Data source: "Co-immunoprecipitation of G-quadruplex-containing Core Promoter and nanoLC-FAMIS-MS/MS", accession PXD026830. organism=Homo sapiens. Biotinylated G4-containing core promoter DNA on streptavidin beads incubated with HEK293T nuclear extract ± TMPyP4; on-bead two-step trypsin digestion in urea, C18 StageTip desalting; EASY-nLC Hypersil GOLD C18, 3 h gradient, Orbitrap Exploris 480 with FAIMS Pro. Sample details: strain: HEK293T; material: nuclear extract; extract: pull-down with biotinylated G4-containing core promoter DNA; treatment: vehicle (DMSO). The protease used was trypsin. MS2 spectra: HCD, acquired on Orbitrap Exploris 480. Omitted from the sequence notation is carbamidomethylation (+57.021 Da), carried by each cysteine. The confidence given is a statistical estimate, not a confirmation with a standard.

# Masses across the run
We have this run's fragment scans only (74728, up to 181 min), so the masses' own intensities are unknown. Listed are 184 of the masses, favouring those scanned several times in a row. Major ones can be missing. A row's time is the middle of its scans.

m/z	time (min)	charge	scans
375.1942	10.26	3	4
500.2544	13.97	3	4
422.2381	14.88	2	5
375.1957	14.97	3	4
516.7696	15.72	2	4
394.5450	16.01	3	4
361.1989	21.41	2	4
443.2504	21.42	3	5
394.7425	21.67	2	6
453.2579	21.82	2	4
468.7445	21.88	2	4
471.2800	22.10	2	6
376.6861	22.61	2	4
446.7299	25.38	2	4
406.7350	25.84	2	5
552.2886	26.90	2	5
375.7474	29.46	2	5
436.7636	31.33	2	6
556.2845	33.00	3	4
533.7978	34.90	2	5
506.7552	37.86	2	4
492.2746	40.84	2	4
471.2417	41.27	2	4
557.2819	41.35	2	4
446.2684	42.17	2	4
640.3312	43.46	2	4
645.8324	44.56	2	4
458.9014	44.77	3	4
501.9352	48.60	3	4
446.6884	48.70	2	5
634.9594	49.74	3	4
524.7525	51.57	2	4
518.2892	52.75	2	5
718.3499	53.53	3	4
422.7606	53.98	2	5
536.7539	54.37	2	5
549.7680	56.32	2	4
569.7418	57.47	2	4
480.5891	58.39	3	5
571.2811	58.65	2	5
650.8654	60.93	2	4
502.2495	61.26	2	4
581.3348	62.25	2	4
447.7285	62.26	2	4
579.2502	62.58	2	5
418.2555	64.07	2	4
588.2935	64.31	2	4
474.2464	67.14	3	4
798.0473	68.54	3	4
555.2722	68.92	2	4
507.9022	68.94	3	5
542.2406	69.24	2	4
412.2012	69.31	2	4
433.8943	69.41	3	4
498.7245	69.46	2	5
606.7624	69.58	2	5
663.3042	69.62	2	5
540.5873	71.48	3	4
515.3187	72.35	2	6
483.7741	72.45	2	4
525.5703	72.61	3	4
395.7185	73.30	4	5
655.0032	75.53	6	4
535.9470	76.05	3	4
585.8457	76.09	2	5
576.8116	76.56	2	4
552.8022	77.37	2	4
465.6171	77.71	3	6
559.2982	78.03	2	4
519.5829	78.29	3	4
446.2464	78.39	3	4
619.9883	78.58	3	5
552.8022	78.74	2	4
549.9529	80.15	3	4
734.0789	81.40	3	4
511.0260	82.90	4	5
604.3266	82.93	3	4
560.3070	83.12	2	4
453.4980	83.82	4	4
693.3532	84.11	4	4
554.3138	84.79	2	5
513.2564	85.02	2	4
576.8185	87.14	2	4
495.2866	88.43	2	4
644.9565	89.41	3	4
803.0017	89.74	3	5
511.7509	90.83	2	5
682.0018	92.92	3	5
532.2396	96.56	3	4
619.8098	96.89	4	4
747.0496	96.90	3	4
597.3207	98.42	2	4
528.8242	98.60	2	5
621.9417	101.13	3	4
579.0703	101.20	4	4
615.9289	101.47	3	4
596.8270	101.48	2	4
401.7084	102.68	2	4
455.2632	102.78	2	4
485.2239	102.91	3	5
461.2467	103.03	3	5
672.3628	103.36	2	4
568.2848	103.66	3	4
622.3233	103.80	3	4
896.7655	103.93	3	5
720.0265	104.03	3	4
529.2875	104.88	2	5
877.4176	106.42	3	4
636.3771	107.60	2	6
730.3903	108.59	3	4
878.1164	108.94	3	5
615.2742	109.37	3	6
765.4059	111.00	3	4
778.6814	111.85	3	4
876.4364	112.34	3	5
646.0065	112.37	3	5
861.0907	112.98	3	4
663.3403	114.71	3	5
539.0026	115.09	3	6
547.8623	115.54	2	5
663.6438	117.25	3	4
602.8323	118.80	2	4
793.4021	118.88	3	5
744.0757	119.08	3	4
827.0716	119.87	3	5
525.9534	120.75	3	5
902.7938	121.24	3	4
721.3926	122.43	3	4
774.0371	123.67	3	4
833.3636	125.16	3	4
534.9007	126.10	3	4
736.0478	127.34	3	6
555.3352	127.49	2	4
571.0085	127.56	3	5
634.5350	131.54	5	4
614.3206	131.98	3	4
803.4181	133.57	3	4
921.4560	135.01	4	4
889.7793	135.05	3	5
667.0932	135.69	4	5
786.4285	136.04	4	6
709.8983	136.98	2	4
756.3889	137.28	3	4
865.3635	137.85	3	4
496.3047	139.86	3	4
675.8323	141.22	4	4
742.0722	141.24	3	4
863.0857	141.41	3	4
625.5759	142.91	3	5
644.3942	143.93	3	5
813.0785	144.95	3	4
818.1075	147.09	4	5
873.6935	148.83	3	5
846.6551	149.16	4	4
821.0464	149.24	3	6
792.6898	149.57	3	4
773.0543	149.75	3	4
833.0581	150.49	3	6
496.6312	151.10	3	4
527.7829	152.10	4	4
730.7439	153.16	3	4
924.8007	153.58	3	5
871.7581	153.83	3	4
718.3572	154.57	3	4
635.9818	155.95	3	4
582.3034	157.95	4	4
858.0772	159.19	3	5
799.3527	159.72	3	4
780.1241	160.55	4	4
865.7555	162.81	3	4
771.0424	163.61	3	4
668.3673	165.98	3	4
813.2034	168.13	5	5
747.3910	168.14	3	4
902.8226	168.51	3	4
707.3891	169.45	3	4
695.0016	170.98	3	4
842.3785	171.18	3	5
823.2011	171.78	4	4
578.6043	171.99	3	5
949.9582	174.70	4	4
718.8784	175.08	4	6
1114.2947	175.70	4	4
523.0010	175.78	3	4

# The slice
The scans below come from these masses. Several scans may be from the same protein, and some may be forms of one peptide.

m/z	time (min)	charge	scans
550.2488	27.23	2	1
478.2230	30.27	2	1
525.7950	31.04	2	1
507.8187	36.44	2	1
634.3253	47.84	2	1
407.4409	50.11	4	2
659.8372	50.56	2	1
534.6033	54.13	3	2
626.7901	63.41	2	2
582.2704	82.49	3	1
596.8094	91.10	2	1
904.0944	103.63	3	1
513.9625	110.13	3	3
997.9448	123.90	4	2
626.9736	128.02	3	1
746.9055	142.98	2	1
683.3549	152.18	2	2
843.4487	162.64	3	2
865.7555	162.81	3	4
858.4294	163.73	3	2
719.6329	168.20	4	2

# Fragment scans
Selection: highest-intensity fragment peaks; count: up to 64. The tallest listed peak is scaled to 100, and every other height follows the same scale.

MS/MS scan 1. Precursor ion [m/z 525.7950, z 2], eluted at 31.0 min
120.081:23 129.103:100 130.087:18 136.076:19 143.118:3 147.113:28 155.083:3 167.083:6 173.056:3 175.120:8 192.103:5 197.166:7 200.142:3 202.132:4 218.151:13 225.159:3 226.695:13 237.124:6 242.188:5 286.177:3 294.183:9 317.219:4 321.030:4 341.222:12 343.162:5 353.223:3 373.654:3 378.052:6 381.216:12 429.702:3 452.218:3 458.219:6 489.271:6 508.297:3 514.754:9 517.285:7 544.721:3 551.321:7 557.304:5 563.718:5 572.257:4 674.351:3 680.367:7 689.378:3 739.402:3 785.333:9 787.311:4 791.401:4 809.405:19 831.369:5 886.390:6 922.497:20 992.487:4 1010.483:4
Top candidate: KLEEGISFK
Posterior probability: 99%
Interpreted peaks:
ion	m/z
y1+	147.113
y2+	294.183
y3+	381.216
y5+	551.321
y6+	680.367
y7+	809.405
y8+	922.497
b2+	242.188
y1-H2O+	129.103
y1-NH3+	130.087
y7-H2O+	791.401
b2-NH3+	225.159
b3-H2O+	353.223
b7-H2O+	739.402
p-NH3++	517.285
Imm-F	120.081

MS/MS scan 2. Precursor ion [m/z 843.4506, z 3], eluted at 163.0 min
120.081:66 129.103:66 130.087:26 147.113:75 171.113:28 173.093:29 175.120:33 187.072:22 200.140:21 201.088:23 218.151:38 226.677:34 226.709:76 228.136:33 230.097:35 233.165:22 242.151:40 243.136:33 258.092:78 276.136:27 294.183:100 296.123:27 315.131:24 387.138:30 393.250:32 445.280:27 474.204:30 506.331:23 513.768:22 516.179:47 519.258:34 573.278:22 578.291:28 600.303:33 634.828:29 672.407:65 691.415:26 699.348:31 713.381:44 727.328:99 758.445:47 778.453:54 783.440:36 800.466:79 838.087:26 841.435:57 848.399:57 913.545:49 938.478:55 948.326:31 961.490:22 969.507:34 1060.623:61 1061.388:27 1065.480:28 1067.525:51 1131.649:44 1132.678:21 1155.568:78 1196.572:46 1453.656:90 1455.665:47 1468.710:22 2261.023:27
Top candidate: KGAIDDLQQGELEAFIQNLNLAK
Posterior probability: 99%
Interpreted peaks:
ion	m/z
y1+	147.113
y2+	218.151
y4+	445.280
y6+	672.407
y7+	800.466
y8+	913.545
y9+	1060.623
y10+	1131.649
b5++	243.136
b6+	600.303
b7+	713.381
b8+	841.435
b9+	969.507
b10++	513.768
b11+	1155.568
b11++	578.291
b12++	634.828
b13++	699.348
b14+	1468.710
y1-H2O+	129.103
y1-NH3+	130.087
y2-H2O+	200.140
y7-NH3+	783.440
b3-H2O++	120.081
int. GAI	242.151
int. QGE	315.131
Likely interfering peptide: VADGMVFGALLPCEECSGQLVFK (3+, m/z 843.07): b2+ 171.113, y2+ 294.183, y3+ 393.250, b5+ 474.204, y4+ 506.331, y6+ 691.415, y7+ 778.453, b9+ 848.399, y8+ 938.478, b10+ 961.490, y9+ 1067.525, y10+ 1196.572, y12+ 1453.656

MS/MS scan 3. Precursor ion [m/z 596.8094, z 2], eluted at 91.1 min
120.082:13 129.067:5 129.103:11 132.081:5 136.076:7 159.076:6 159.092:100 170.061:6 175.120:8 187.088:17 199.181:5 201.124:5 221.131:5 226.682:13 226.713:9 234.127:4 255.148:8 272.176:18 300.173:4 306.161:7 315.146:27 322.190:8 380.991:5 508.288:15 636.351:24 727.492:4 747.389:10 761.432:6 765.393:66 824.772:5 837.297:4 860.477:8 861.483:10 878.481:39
Top candidate: GAWIEQSVFR
Posterior probability: 99%
Interpreted peaks:
ion	m/z
y1+	175.120
y2+	322.190
y4+	508.288
y5+	636.351
y6+	765.393
y7+	878.481
b2+	129.067
b3+	315.146
y6-H2O+	747.389
y7-H2O+	860.477
int. WI-CO	272.176
int. WI	300.173
Imm-F	120.082
Imm-W	159.092

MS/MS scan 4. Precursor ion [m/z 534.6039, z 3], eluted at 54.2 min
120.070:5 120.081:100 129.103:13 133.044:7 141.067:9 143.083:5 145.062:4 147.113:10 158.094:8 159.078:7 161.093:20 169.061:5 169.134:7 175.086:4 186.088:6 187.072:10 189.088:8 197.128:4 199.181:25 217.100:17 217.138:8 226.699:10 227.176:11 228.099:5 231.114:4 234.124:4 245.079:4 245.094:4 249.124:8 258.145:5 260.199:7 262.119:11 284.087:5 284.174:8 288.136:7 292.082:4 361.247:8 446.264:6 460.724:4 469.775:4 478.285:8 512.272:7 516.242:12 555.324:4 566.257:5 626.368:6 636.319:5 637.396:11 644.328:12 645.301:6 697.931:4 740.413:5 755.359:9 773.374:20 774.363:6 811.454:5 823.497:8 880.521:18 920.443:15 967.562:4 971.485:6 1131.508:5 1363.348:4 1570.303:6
Top candidate: IIIMCCANATGLHK
Posterior probability: 99%
Interpreted peaks:
ion	m/z
y1+	147.113
y2+	284.174
y5+	555.324
y6+	626.368
y7+	740.413
y8+	811.454
y9+	971.485
y10+	1131.508
y10++	566.257
b2+	227.176
y1-H2O+	129.103
a2+	199.181
Imm-C(cam)	133.044
Likely interfering peptide: TSGSVYITLK (2+, m/z 534.80): b2+ 189.088, y2+ 260.199, y3+ 361.247, y5+ 637.396, y7+ 823.497, y8+ 880.521

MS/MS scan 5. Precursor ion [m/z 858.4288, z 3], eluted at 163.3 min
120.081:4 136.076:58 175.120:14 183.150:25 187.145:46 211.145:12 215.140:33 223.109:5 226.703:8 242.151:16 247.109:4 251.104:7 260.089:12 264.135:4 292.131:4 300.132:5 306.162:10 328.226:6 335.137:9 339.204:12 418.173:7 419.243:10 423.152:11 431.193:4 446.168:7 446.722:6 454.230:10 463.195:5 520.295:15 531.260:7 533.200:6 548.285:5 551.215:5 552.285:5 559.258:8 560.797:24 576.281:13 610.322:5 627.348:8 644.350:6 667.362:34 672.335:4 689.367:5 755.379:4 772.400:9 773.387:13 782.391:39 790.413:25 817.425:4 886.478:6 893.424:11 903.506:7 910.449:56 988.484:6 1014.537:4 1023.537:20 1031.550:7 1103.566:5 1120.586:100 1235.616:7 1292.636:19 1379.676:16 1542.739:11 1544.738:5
Top candidate: TILQGNYIQYSGDPLQDFTLMR
Posterior probability: 99%
Interpreted peaks:
ion	m/z
y1+	175.120
y2+	306.162
y3+	419.243
y4+	520.295
y5+	667.362
y6+	782.391
y7+	910.449
y8+	1023.537
y9+	1120.586
y9++	560.797
y10+	1235.616
y11+	1292.636
y12+	1379.676
y13+	1542.739
b2+	215.140
b3+	328.226
b6+	627.348
b7+	790.413
b8+	903.506
b9+	1031.550
y7-NH3+	893.424
y7-H2O++	446.722
y9-NH3+	1103.566
y9-NH3++	552.285
b6-NH3+	610.322
b7-H2O+	772.400
b7-NH3+	773.387
b8-NH3+	886.478
b9-NH3+	1014.537
a2+	187.145
int. PL-CO	183.150
int. PL	211.145
int. YS-CO	223.109
int. LQ	242.151
int. YS	251.104
int. SGD	260.089
int. QY-CO	264.135
int. QY	292.131
int. QGN	300.132
int. GNY	335.137
int. PLQ	339.204
int. YSGD	423.152
int. DPLQ	454.230
int. QGNY	463.195
Imm-F	120.081
Imm-Y	136.076

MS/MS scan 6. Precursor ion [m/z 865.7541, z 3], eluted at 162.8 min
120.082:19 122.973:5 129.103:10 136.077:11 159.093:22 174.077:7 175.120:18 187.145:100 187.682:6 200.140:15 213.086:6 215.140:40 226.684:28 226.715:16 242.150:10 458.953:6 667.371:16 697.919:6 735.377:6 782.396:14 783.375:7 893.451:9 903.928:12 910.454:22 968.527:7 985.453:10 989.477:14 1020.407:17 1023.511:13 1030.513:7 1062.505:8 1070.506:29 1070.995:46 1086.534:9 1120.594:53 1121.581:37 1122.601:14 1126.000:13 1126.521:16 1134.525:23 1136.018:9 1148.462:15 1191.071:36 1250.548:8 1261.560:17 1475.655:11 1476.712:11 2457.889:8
Top candidate: TILQGNYIQYSGDPLQDFTLMR with a sodium ion in place of a proton (+21.982 Da); the site is not settled
Posterior probability: 40%
Alternative assignments: other (60%)
Interpreted peaks:
ion	m/z
y1+	175.120
y5+	667.371
y6+	782.396
y7+	910.454
y8+	1023.511
y9+	1120.594
y18++	1070.506
y19++	1134.525
y20++	1191.071
b2+	215.140
b13+	1475.655
y19-NH3++	1126.000
a2+	187.145
int. LQ	242.150
Imm-F	120.082
Imm-Y	136.077

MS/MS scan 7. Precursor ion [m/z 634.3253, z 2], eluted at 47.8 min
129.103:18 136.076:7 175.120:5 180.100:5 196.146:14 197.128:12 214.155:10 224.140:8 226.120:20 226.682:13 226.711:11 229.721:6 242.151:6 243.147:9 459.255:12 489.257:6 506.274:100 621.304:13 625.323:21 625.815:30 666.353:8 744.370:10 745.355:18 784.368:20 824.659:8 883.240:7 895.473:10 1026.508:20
Top candidate: QLNKYDPFSR
Posterior probability: 99%
Interpreted peaks:
ion	m/z
y1+	175.120
y4+	506.274
y5+	621.304
y6+	784.368
y8+	1026.508
b2+	242.151
b2-H2O+	224.140
b6-H2O+	744.370
b6-NH3+	745.355
a2+	214.155
p-H2O++	625.323
p-NH3++	625.815
int. NK	243.147
Imm-Y	136.076

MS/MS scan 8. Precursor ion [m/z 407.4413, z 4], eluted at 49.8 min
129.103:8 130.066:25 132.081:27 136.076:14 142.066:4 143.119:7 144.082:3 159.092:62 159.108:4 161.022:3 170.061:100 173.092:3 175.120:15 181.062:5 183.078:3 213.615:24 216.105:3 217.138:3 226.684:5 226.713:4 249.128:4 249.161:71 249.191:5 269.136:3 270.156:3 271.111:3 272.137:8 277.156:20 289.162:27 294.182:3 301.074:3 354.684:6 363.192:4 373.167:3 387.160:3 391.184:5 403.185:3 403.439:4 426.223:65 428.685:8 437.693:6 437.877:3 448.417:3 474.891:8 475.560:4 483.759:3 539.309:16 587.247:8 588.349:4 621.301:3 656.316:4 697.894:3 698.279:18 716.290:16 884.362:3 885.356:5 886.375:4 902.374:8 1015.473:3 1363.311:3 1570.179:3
Top candidate: WEAERDDWLHNR
Posterior probability: 99%
Interpreted peaks:
ion	m/z
y1+	175.120
y2+	289.162
y3+	426.223
y3++	213.615
y4+	539.309
y4++	270.156
y5++	363.192
y10++	656.316
y10+++	437.877
b3+	387.160
b7+	902.374
y2-NH3+	272.137
y5-NH3++	354.684
b7-H2O+	884.362
p-NH3++++	403.185
Imm-W	159.092
p-NH3++++ isotope	403.439

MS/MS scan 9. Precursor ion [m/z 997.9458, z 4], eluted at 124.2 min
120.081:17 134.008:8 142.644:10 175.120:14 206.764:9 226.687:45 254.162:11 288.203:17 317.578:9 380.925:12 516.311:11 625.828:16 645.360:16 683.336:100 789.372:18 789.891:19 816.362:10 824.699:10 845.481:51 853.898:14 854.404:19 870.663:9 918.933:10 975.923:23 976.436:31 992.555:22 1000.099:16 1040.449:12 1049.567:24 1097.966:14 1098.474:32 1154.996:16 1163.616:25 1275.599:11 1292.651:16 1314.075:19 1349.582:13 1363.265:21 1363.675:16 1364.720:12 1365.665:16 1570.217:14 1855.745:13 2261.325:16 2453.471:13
Top candidate: RPWRPEEAVEDPDEEDEDNTSEAENGFSLEEVLR
Posterior probability: 99%
Interpreted peaks:
ion	m/z
y1+	175.120
y2+	288.203
y4+	516.311
y5+	645.360
y7+	845.481
y8+	992.555
y9+	1049.567
y10+	1163.616
y11+	1292.651
y12+	1363.675
b2+	254.162
b10++	625.828
b11+	1365.665
b11++	683.336
b13++	789.372
b14++	853.898
b16++	975.923
b17++	1040.449
b18++	1097.966
b19++	1154.996
y11-NH3+	1275.599
Imm-F	120.081
b14++ isotope	854.404
b18++ isotope	1098.474

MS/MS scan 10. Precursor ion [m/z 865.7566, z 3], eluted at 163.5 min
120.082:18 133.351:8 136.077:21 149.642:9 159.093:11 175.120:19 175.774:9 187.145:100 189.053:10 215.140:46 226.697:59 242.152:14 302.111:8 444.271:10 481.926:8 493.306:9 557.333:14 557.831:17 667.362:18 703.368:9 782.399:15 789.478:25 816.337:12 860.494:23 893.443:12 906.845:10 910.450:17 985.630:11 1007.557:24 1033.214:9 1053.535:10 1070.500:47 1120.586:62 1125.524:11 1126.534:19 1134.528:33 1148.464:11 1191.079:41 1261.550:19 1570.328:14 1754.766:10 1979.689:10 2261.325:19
Top candidate: TILQGNYIQYSGDPLQDFTLMR + a sodium ion in place of a proton (+21.982 Da) (site open)
Posterior probability: 40%
Alternative assignments: other (60%)
Interpreted peaks:
ion	m/z
y1+	175.120
y5+	667.362
y6+	782.399
y7+	910.450
y9+	1120.586
y18++	1070.500
y19++	1134.528
y20++	1191.079
b2+	215.140
y19-H2O++	1125.524
a2+	187.145
int. LQ	242.152
Imm-F	120.082
Imm-Y	136.077

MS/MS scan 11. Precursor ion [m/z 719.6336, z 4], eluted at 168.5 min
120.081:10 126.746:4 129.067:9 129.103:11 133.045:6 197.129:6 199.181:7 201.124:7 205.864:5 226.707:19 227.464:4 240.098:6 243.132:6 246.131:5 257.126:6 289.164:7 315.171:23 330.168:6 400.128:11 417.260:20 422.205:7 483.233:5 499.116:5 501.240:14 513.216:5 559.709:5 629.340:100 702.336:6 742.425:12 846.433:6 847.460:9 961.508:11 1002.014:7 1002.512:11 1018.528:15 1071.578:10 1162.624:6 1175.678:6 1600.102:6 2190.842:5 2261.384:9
Top candidate: QQCLMALDTFKELLITDLLPDNRK
Posterior probability: 90%
Interpreted peaks:
ion	m/z
y3+	417.260
y5+	629.340
y5++	315.171
y6+	742.425
y9+	1071.578
b2+	257.126
b14++	846.433
y1-H2O+	129.103
b2-NH3+	240.098
b3-NH3+	400.128
b4-NH3+	513.216
b17-H2O++	1002.014
int. LDT	330.168
int. PDNR	483.233
Imm-F	120.081
Imm-C(cam)	133.045
b17-H2O++ isotope	1002.512

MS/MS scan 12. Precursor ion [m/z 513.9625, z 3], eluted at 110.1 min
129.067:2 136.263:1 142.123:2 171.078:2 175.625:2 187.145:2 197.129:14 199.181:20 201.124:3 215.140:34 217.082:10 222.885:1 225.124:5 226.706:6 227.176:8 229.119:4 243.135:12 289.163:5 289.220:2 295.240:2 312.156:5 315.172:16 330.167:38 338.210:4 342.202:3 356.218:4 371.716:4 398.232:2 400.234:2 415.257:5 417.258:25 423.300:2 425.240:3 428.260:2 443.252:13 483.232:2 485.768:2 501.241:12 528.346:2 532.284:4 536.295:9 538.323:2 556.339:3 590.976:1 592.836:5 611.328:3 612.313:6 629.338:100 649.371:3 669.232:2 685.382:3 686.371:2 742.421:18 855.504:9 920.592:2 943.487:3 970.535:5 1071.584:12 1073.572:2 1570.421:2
Against scan 11, this peptide measures about 1335.64 Da lighter. Shared peaks include scan 11's y3+, y5+, y5++, y6+ and y9+.
Top candidate: ELLITDLLPDNRK
Posterior probability: 99%
Interpreted peaks:
ion	m/z
y3+	417.258
y4+	532.284
y5+	629.338
y5++	315.172
y6+	742.421
y6++	371.716
y7+	855.504
y7++	428.260
y8+	970.535
y8++	485.768
y9+	1071.584
y9++	536.295
y10++	592.836
y11++	649.371
b2+	243.135
b3+	356.218
b6+	685.382
y3-NH3+	400.234
y5-H2O+	611.328
y5-NH3+	612.313
b2-H2O+	225.124
b3-H2O+	338.210
a2+	215.140
int. LL-CO	199.181
int. DL-CO	201.124
int. TD	217.082
int. LL	227.176
int. DL	229.119
int. ITD-H2O	312.156
int. ITD	330.167
int. DLL	342.202
int. LITD	443.252
int. PDNR	483.232

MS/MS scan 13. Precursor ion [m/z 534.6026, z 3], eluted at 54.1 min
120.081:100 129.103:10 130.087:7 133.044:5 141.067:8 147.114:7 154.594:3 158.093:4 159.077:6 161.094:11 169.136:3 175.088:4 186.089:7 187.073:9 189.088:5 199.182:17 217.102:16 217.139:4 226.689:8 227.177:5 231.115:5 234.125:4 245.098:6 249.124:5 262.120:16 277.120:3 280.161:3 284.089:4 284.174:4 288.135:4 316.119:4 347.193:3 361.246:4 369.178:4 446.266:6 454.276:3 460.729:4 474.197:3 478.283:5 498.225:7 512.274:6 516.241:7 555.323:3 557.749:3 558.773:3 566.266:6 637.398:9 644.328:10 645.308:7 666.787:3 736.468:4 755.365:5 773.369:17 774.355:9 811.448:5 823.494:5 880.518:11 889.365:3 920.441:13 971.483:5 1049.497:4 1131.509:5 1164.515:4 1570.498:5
The same precursor as scan 4 and at about the same time. The peaks in common include that scan's b2+, y1+, y2+, y5+, y8+, y9+, y10+ and y10++.
Top candidate: IIIMCCANATGLHK
Posterior probability: 90%
Interpreted peaks:
ion	m/z
y1+	147.114
y2+	284.174
y4+	454.276
y5+	555.323
y8+	811.448
y9+	971.483
y10+	1131.509
y10++	566.266
b2+	227.177
y1-H2O+	129.103
y1-NH3+	130.087
y10-NH3++	557.749
a2+	199.182
Imm-C(cam)	133.044
Likely interfering peptide: TSGSVYITLK (2+, m/z 534.80): b2+ 189.088, y3+ 361.246, y5+ 637.398, y6+ 736.468, y7+ 823.494, y8+ 880.518

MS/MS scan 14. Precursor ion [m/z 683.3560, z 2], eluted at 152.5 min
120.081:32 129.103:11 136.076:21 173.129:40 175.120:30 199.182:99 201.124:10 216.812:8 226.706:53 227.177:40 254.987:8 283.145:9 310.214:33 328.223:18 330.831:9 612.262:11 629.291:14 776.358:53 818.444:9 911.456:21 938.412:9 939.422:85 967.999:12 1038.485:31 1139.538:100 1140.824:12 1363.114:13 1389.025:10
Top candidate: LITVYFCFFR
Posterior probability: 99%
Interpreted peaks:
ion	m/z
y1+	175.120
y4+	629.291
y5+	776.358
y6+	939.422
y7+	1038.485
y8+	1139.538
b2+	227.177
b3+	328.223
y4-NH3+	612.262
b3-H2O+	310.214
a2+	199.182
int. TV-CO	173.129
int. TV	201.124
Imm-F	120.081
Imm-Y	136.076

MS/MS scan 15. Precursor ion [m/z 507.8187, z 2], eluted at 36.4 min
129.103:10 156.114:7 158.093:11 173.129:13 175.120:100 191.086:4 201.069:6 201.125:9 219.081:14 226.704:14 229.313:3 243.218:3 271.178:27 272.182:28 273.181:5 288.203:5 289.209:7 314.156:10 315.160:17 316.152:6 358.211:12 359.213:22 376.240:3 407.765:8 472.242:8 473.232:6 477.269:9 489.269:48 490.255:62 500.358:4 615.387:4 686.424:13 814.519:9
Top candidate: SLKADIVLR
Posterior probability: 99%
Interpreted peaks:
ion	m/z
y1+	175.120
y2+	288.203
y4+	500.358
y5+	615.387
y6+	686.424
y7+	814.519
y7++	407.765
b2+	201.125
y1-NH3+	158.093
y2-NH3+	271.178
a2+	173.129

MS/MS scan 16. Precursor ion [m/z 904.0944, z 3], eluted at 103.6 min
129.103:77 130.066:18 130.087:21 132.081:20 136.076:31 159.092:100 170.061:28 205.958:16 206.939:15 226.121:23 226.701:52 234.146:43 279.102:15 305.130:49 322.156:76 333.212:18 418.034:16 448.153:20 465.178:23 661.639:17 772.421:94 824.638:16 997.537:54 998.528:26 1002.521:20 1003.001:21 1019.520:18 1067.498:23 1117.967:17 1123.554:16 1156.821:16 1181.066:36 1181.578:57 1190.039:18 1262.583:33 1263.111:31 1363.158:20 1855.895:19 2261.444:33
Top candidate: WYDLEYSNEYSLKPQPQDVVSK + a sodium ion in place of a proton (+21.982 Da) (site open)
Posterior probability: 40%
Alternative assignments: other (60%)
Interpreted peaks:
ion	m/z
y2+	234.146
y3+	333.212
y7+	772.421
y9+	997.537
y19++	1123.554
y20++	1181.066
b3+	465.178
y1-H2O+	129.103
y1-NH3+	130.087
a2+	322.156
int. PQ	226.121
Imm-Y	136.076
Imm-W	159.092
y20++ isotope	1181.578

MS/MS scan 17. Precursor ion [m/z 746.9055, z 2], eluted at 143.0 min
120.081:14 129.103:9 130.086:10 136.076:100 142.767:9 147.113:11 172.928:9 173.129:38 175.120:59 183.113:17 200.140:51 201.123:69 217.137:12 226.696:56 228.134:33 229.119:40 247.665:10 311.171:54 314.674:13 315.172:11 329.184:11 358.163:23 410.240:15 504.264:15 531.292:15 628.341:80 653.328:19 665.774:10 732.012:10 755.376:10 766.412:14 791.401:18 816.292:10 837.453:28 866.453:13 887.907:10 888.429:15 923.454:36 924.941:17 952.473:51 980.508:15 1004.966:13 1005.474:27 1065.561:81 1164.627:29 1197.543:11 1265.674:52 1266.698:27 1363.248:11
Top candidate: NLTVLDAIYEVSR
Posterior probability: 99%
Interpreted peaks:
ion	m/z
y1+	175.120
y5+	653.328
y6+	766.412
y7+	837.453
y8+	952.473
y9+	1065.561
y10+	1164.627
y11+	1265.674
b2+	228.134
b3+	329.184
b3-H2O+	311.171
b4-H2O+	410.240
a2+	200.140
int. TV-CO	173.129
int. TV-H2O	183.113
int. TV	201.123
int. LD	229.119
Imm-Y	136.076

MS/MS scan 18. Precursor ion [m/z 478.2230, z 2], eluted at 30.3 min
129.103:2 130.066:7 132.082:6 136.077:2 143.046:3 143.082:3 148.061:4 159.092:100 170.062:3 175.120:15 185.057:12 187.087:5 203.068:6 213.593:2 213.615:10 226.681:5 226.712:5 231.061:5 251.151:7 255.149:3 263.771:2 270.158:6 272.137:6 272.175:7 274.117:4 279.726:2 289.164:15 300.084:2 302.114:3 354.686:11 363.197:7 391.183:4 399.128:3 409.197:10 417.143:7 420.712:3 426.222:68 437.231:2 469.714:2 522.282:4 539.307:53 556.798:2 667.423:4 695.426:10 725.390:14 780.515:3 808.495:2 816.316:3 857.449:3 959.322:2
Relative to scan 8, the neutral mass is about 671.30 Da lighter. Recurring here: that scan's y1+, y2+, y3+, y4+, y4++ and y5++.
Top candidate: DDWLHNR
Posterior probability: 99%
Interpreted peaks:
ion	m/z
y1+	175.120
y2+	289.164
y3+	426.222
y4+	539.307
y4++	270.158
y5+	725.390
y5++	363.197
y6++	420.712
b2+	231.061
b3+	417.143
y2-NH3+	272.137
y3-NH3+	409.197
y4-NH3+	522.282
y5-NH3++	354.686
b3-H2O+	399.128
a2+	203.068
p-NH3++	469.714
int. LH	251.151
int. DW	302.114
int. WLH	437.231
Imm-W	159.092

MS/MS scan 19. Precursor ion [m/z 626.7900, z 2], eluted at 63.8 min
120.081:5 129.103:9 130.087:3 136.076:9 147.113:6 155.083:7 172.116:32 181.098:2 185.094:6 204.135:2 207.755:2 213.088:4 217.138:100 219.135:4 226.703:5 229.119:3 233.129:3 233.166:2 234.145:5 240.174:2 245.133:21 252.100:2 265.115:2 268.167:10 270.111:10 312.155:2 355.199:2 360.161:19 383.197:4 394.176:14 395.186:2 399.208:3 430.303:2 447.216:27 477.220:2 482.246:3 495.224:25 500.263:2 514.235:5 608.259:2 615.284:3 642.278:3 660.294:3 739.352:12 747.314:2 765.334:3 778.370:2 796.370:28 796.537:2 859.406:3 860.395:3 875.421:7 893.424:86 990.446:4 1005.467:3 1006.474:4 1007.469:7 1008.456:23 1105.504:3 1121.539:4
Top candidate: MLDPGLMTCSK
Posterior probability: 99%
Interpreted peaks:
ion	m/z
y1+	147.113
y2+	234.145
y3+	394.176
y4+	495.224
y6+	739.352
y7+	796.370
y8+	893.424
y8++	447.216
y9+	1008.456
y10+	1121.539
b2+	245.133
b3+	360.161
b5+	514.235
b8+	859.406
y1-H2O+	129.103
y1-NH3+	130.087
y5-H2O+	608.259
y8-H2O+	875.421
y9-H2O+	990.446
a2+	217.138
int. PG	155.083
int. DP-CO	185.094
int. DP	213.088
int. LD	229.119
int. PGL	268.167
int. DPG	270.111
int. LDPG	383.197
int. PGLM	399.208

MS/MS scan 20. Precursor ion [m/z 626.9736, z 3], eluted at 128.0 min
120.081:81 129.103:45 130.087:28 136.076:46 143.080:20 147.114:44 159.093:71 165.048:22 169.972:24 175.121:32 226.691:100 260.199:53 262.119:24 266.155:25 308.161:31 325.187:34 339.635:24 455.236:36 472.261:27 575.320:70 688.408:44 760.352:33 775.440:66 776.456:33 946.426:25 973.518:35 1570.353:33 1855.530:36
Top candidate: NPLFCGAENTSLWELK
Posterior probability: 99%
Interpreted peaks:
ion	m/z
y1+	147.114
y2+	260.199
y4+	575.320
y5+	688.408
y6+	775.440
b3+	325.187
b4+	472.261
b7+	760.352
y1-H2O+	129.103
y1-NH3+	130.087
b3-NH3+	308.161
b4-NH3+	455.236
Imm-F	120.081
Imm-W	159.093

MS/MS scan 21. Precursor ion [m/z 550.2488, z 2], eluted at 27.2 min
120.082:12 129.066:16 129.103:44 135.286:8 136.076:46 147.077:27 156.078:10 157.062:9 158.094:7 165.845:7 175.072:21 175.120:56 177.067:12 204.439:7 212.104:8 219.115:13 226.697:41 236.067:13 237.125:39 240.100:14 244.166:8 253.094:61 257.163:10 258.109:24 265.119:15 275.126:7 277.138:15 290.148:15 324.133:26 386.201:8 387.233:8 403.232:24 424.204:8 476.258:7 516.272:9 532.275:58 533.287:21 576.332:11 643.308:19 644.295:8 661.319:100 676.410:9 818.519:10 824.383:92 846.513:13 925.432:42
Top candidate: SSTYEELDR
Posterior probability: 99%
Interpreted peaks:
ion	m/z
y1+	175.120
y2+	290.148
y3+	403.232
y4+	532.275
y5+	661.319
y6+	824.383
y7+	925.432
b2+	175.072
y1-NH3+	158.094
y5-H2O+	643.308
y5-NH3+	644.295
b2-H2O+	157.062
b3-H2O+	258.109
a2+	147.077
int. TY-CO	237.125
int. TY	265.119
Imm-Y	136.076

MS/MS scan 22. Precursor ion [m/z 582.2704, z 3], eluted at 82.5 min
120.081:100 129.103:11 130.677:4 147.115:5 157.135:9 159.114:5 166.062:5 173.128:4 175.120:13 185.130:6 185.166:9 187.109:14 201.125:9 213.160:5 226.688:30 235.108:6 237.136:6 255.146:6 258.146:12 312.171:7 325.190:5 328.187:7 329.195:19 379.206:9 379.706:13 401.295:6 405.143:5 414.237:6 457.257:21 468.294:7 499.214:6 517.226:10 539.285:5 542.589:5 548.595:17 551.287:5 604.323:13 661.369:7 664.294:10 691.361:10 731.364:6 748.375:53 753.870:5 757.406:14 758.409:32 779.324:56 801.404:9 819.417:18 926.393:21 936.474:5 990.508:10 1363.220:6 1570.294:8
Top candidate: KGTDDFDFAGSFQGPR
Posterior probability: 99%
Interpreted peaks:
ion	m/z
y1+	175.120
y3+	329.195
y4+	457.257
y5+	604.323
y6+	691.361
y7+	748.375
y8+	819.417
b5+	517.226
b6+	664.294
b7+	779.324
b8+	926.393
b9++	499.214
y2-NH3+	255.146
y3-NH3+	312.171
y8-H2O+	801.404
int. SF	235.108
Imm-F	120.081

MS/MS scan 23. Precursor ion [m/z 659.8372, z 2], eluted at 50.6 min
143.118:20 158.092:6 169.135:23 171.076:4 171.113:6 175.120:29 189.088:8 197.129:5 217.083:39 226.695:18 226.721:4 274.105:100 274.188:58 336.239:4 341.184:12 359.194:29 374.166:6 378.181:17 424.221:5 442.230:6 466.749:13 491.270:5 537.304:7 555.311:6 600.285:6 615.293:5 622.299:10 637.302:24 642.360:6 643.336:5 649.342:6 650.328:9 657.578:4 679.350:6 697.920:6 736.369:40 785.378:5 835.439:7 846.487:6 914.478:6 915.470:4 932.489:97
Top candidate: TDGIPVSGTICAK
Posterior probability: 99%
Interpreted peaks:
ion	m/z
y3+	378.181
y4+	491.270
y6+	649.342
y7+	736.369
y8+	835.439
y9+	932.489
y9++	466.749
b2+	217.083
b3+	274.105
y9-H2O+	914.478
y9-NH3+	915.470
a2+	189.088
int. GI-CO	143.118
int. PV-CO	169.135
int. GI	171.113
int. PV	197.129
int. PVSG	341.184
int. SGTI	359.194
int. PVSGT	442.230

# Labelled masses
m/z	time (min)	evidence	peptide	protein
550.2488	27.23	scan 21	SSTYEELDR	TIGD2
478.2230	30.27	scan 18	DDWLHNR	CEBPZ
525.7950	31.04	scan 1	KLEEGISFK	TIGD2
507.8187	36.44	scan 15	SLKADIVLR	CEBPZ
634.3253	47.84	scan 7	QLNKYDPFSR	CEBPZ
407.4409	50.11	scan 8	WEAERDDWLHNR	CEBPZ
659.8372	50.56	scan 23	TDGIPVSGTICAK	TIGD2
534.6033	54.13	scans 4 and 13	IIIMCCANATGLHK	TIGD2
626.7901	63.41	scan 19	MLDPGLMTCSK	CEBPZ
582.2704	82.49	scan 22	KGTDDFDFAGSFQGPR	CEBPZ
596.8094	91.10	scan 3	GAWIEQSVFR	TIGD2
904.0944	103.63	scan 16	WYDLEYSNEYSLKPQPQDVVSK plus a sodium ion in place of a proton (+21.982 Da), site not determined (only a guess)	CEBPZ, if the peptide is right
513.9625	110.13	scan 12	ELLITDLLPDNRK	CEBPZ
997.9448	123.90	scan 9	RPWRPEEAVEDPDEEDEDNTSEAENGFSLEEVLR	CEBPZ
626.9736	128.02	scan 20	NPLFCGAENTSLWELK	CEBPZ
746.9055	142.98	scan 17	NLTVLDAIYEVSR	TIGD2
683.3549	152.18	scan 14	LITVYFCFFR	CEBPZ
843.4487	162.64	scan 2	KGAIDDLQQGELEAFIQNLNLAK	CEBPZ
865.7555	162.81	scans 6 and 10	TILQGNYIQYSGDPLQDFTLMR with a sodium ion in place of a proton (+21.982 Da) (unlocalised) (only a guess)	CEBPZ, if the peptide is right
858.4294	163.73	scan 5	TILQGNYIQYSGDPLQDFTLMR	CEBPZ
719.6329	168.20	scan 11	QQCLMALDTFKELLITDLLPDNRK	CEBPZ

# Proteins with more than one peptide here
- Scans 1, 3, 4, 13, 17, 21 and 23: 6 peptides of Tigger transposable element-derived protein 2 (TIGD2, Q4W5G0). These scans cover residues 21-29, 73-81, 92-104, 209-222, 254-263 and 359-371 of its 525 residues.
- Scans 2, 5, 7, 8, 9, 11, 12, 14, 15, 18, 19, 20 and 22: 13 peptides of CCAAT/enhancer-binding protein zeta (CEBPZ, Q03701). These scans cover residues 14-47, 73-95, 280-303, 461-470, 552-562, 573-581, 692-717, 733-754, 949-964 and 1015-1026 of its 1054 residues. Scans 6, 10 and 16 may belong here too.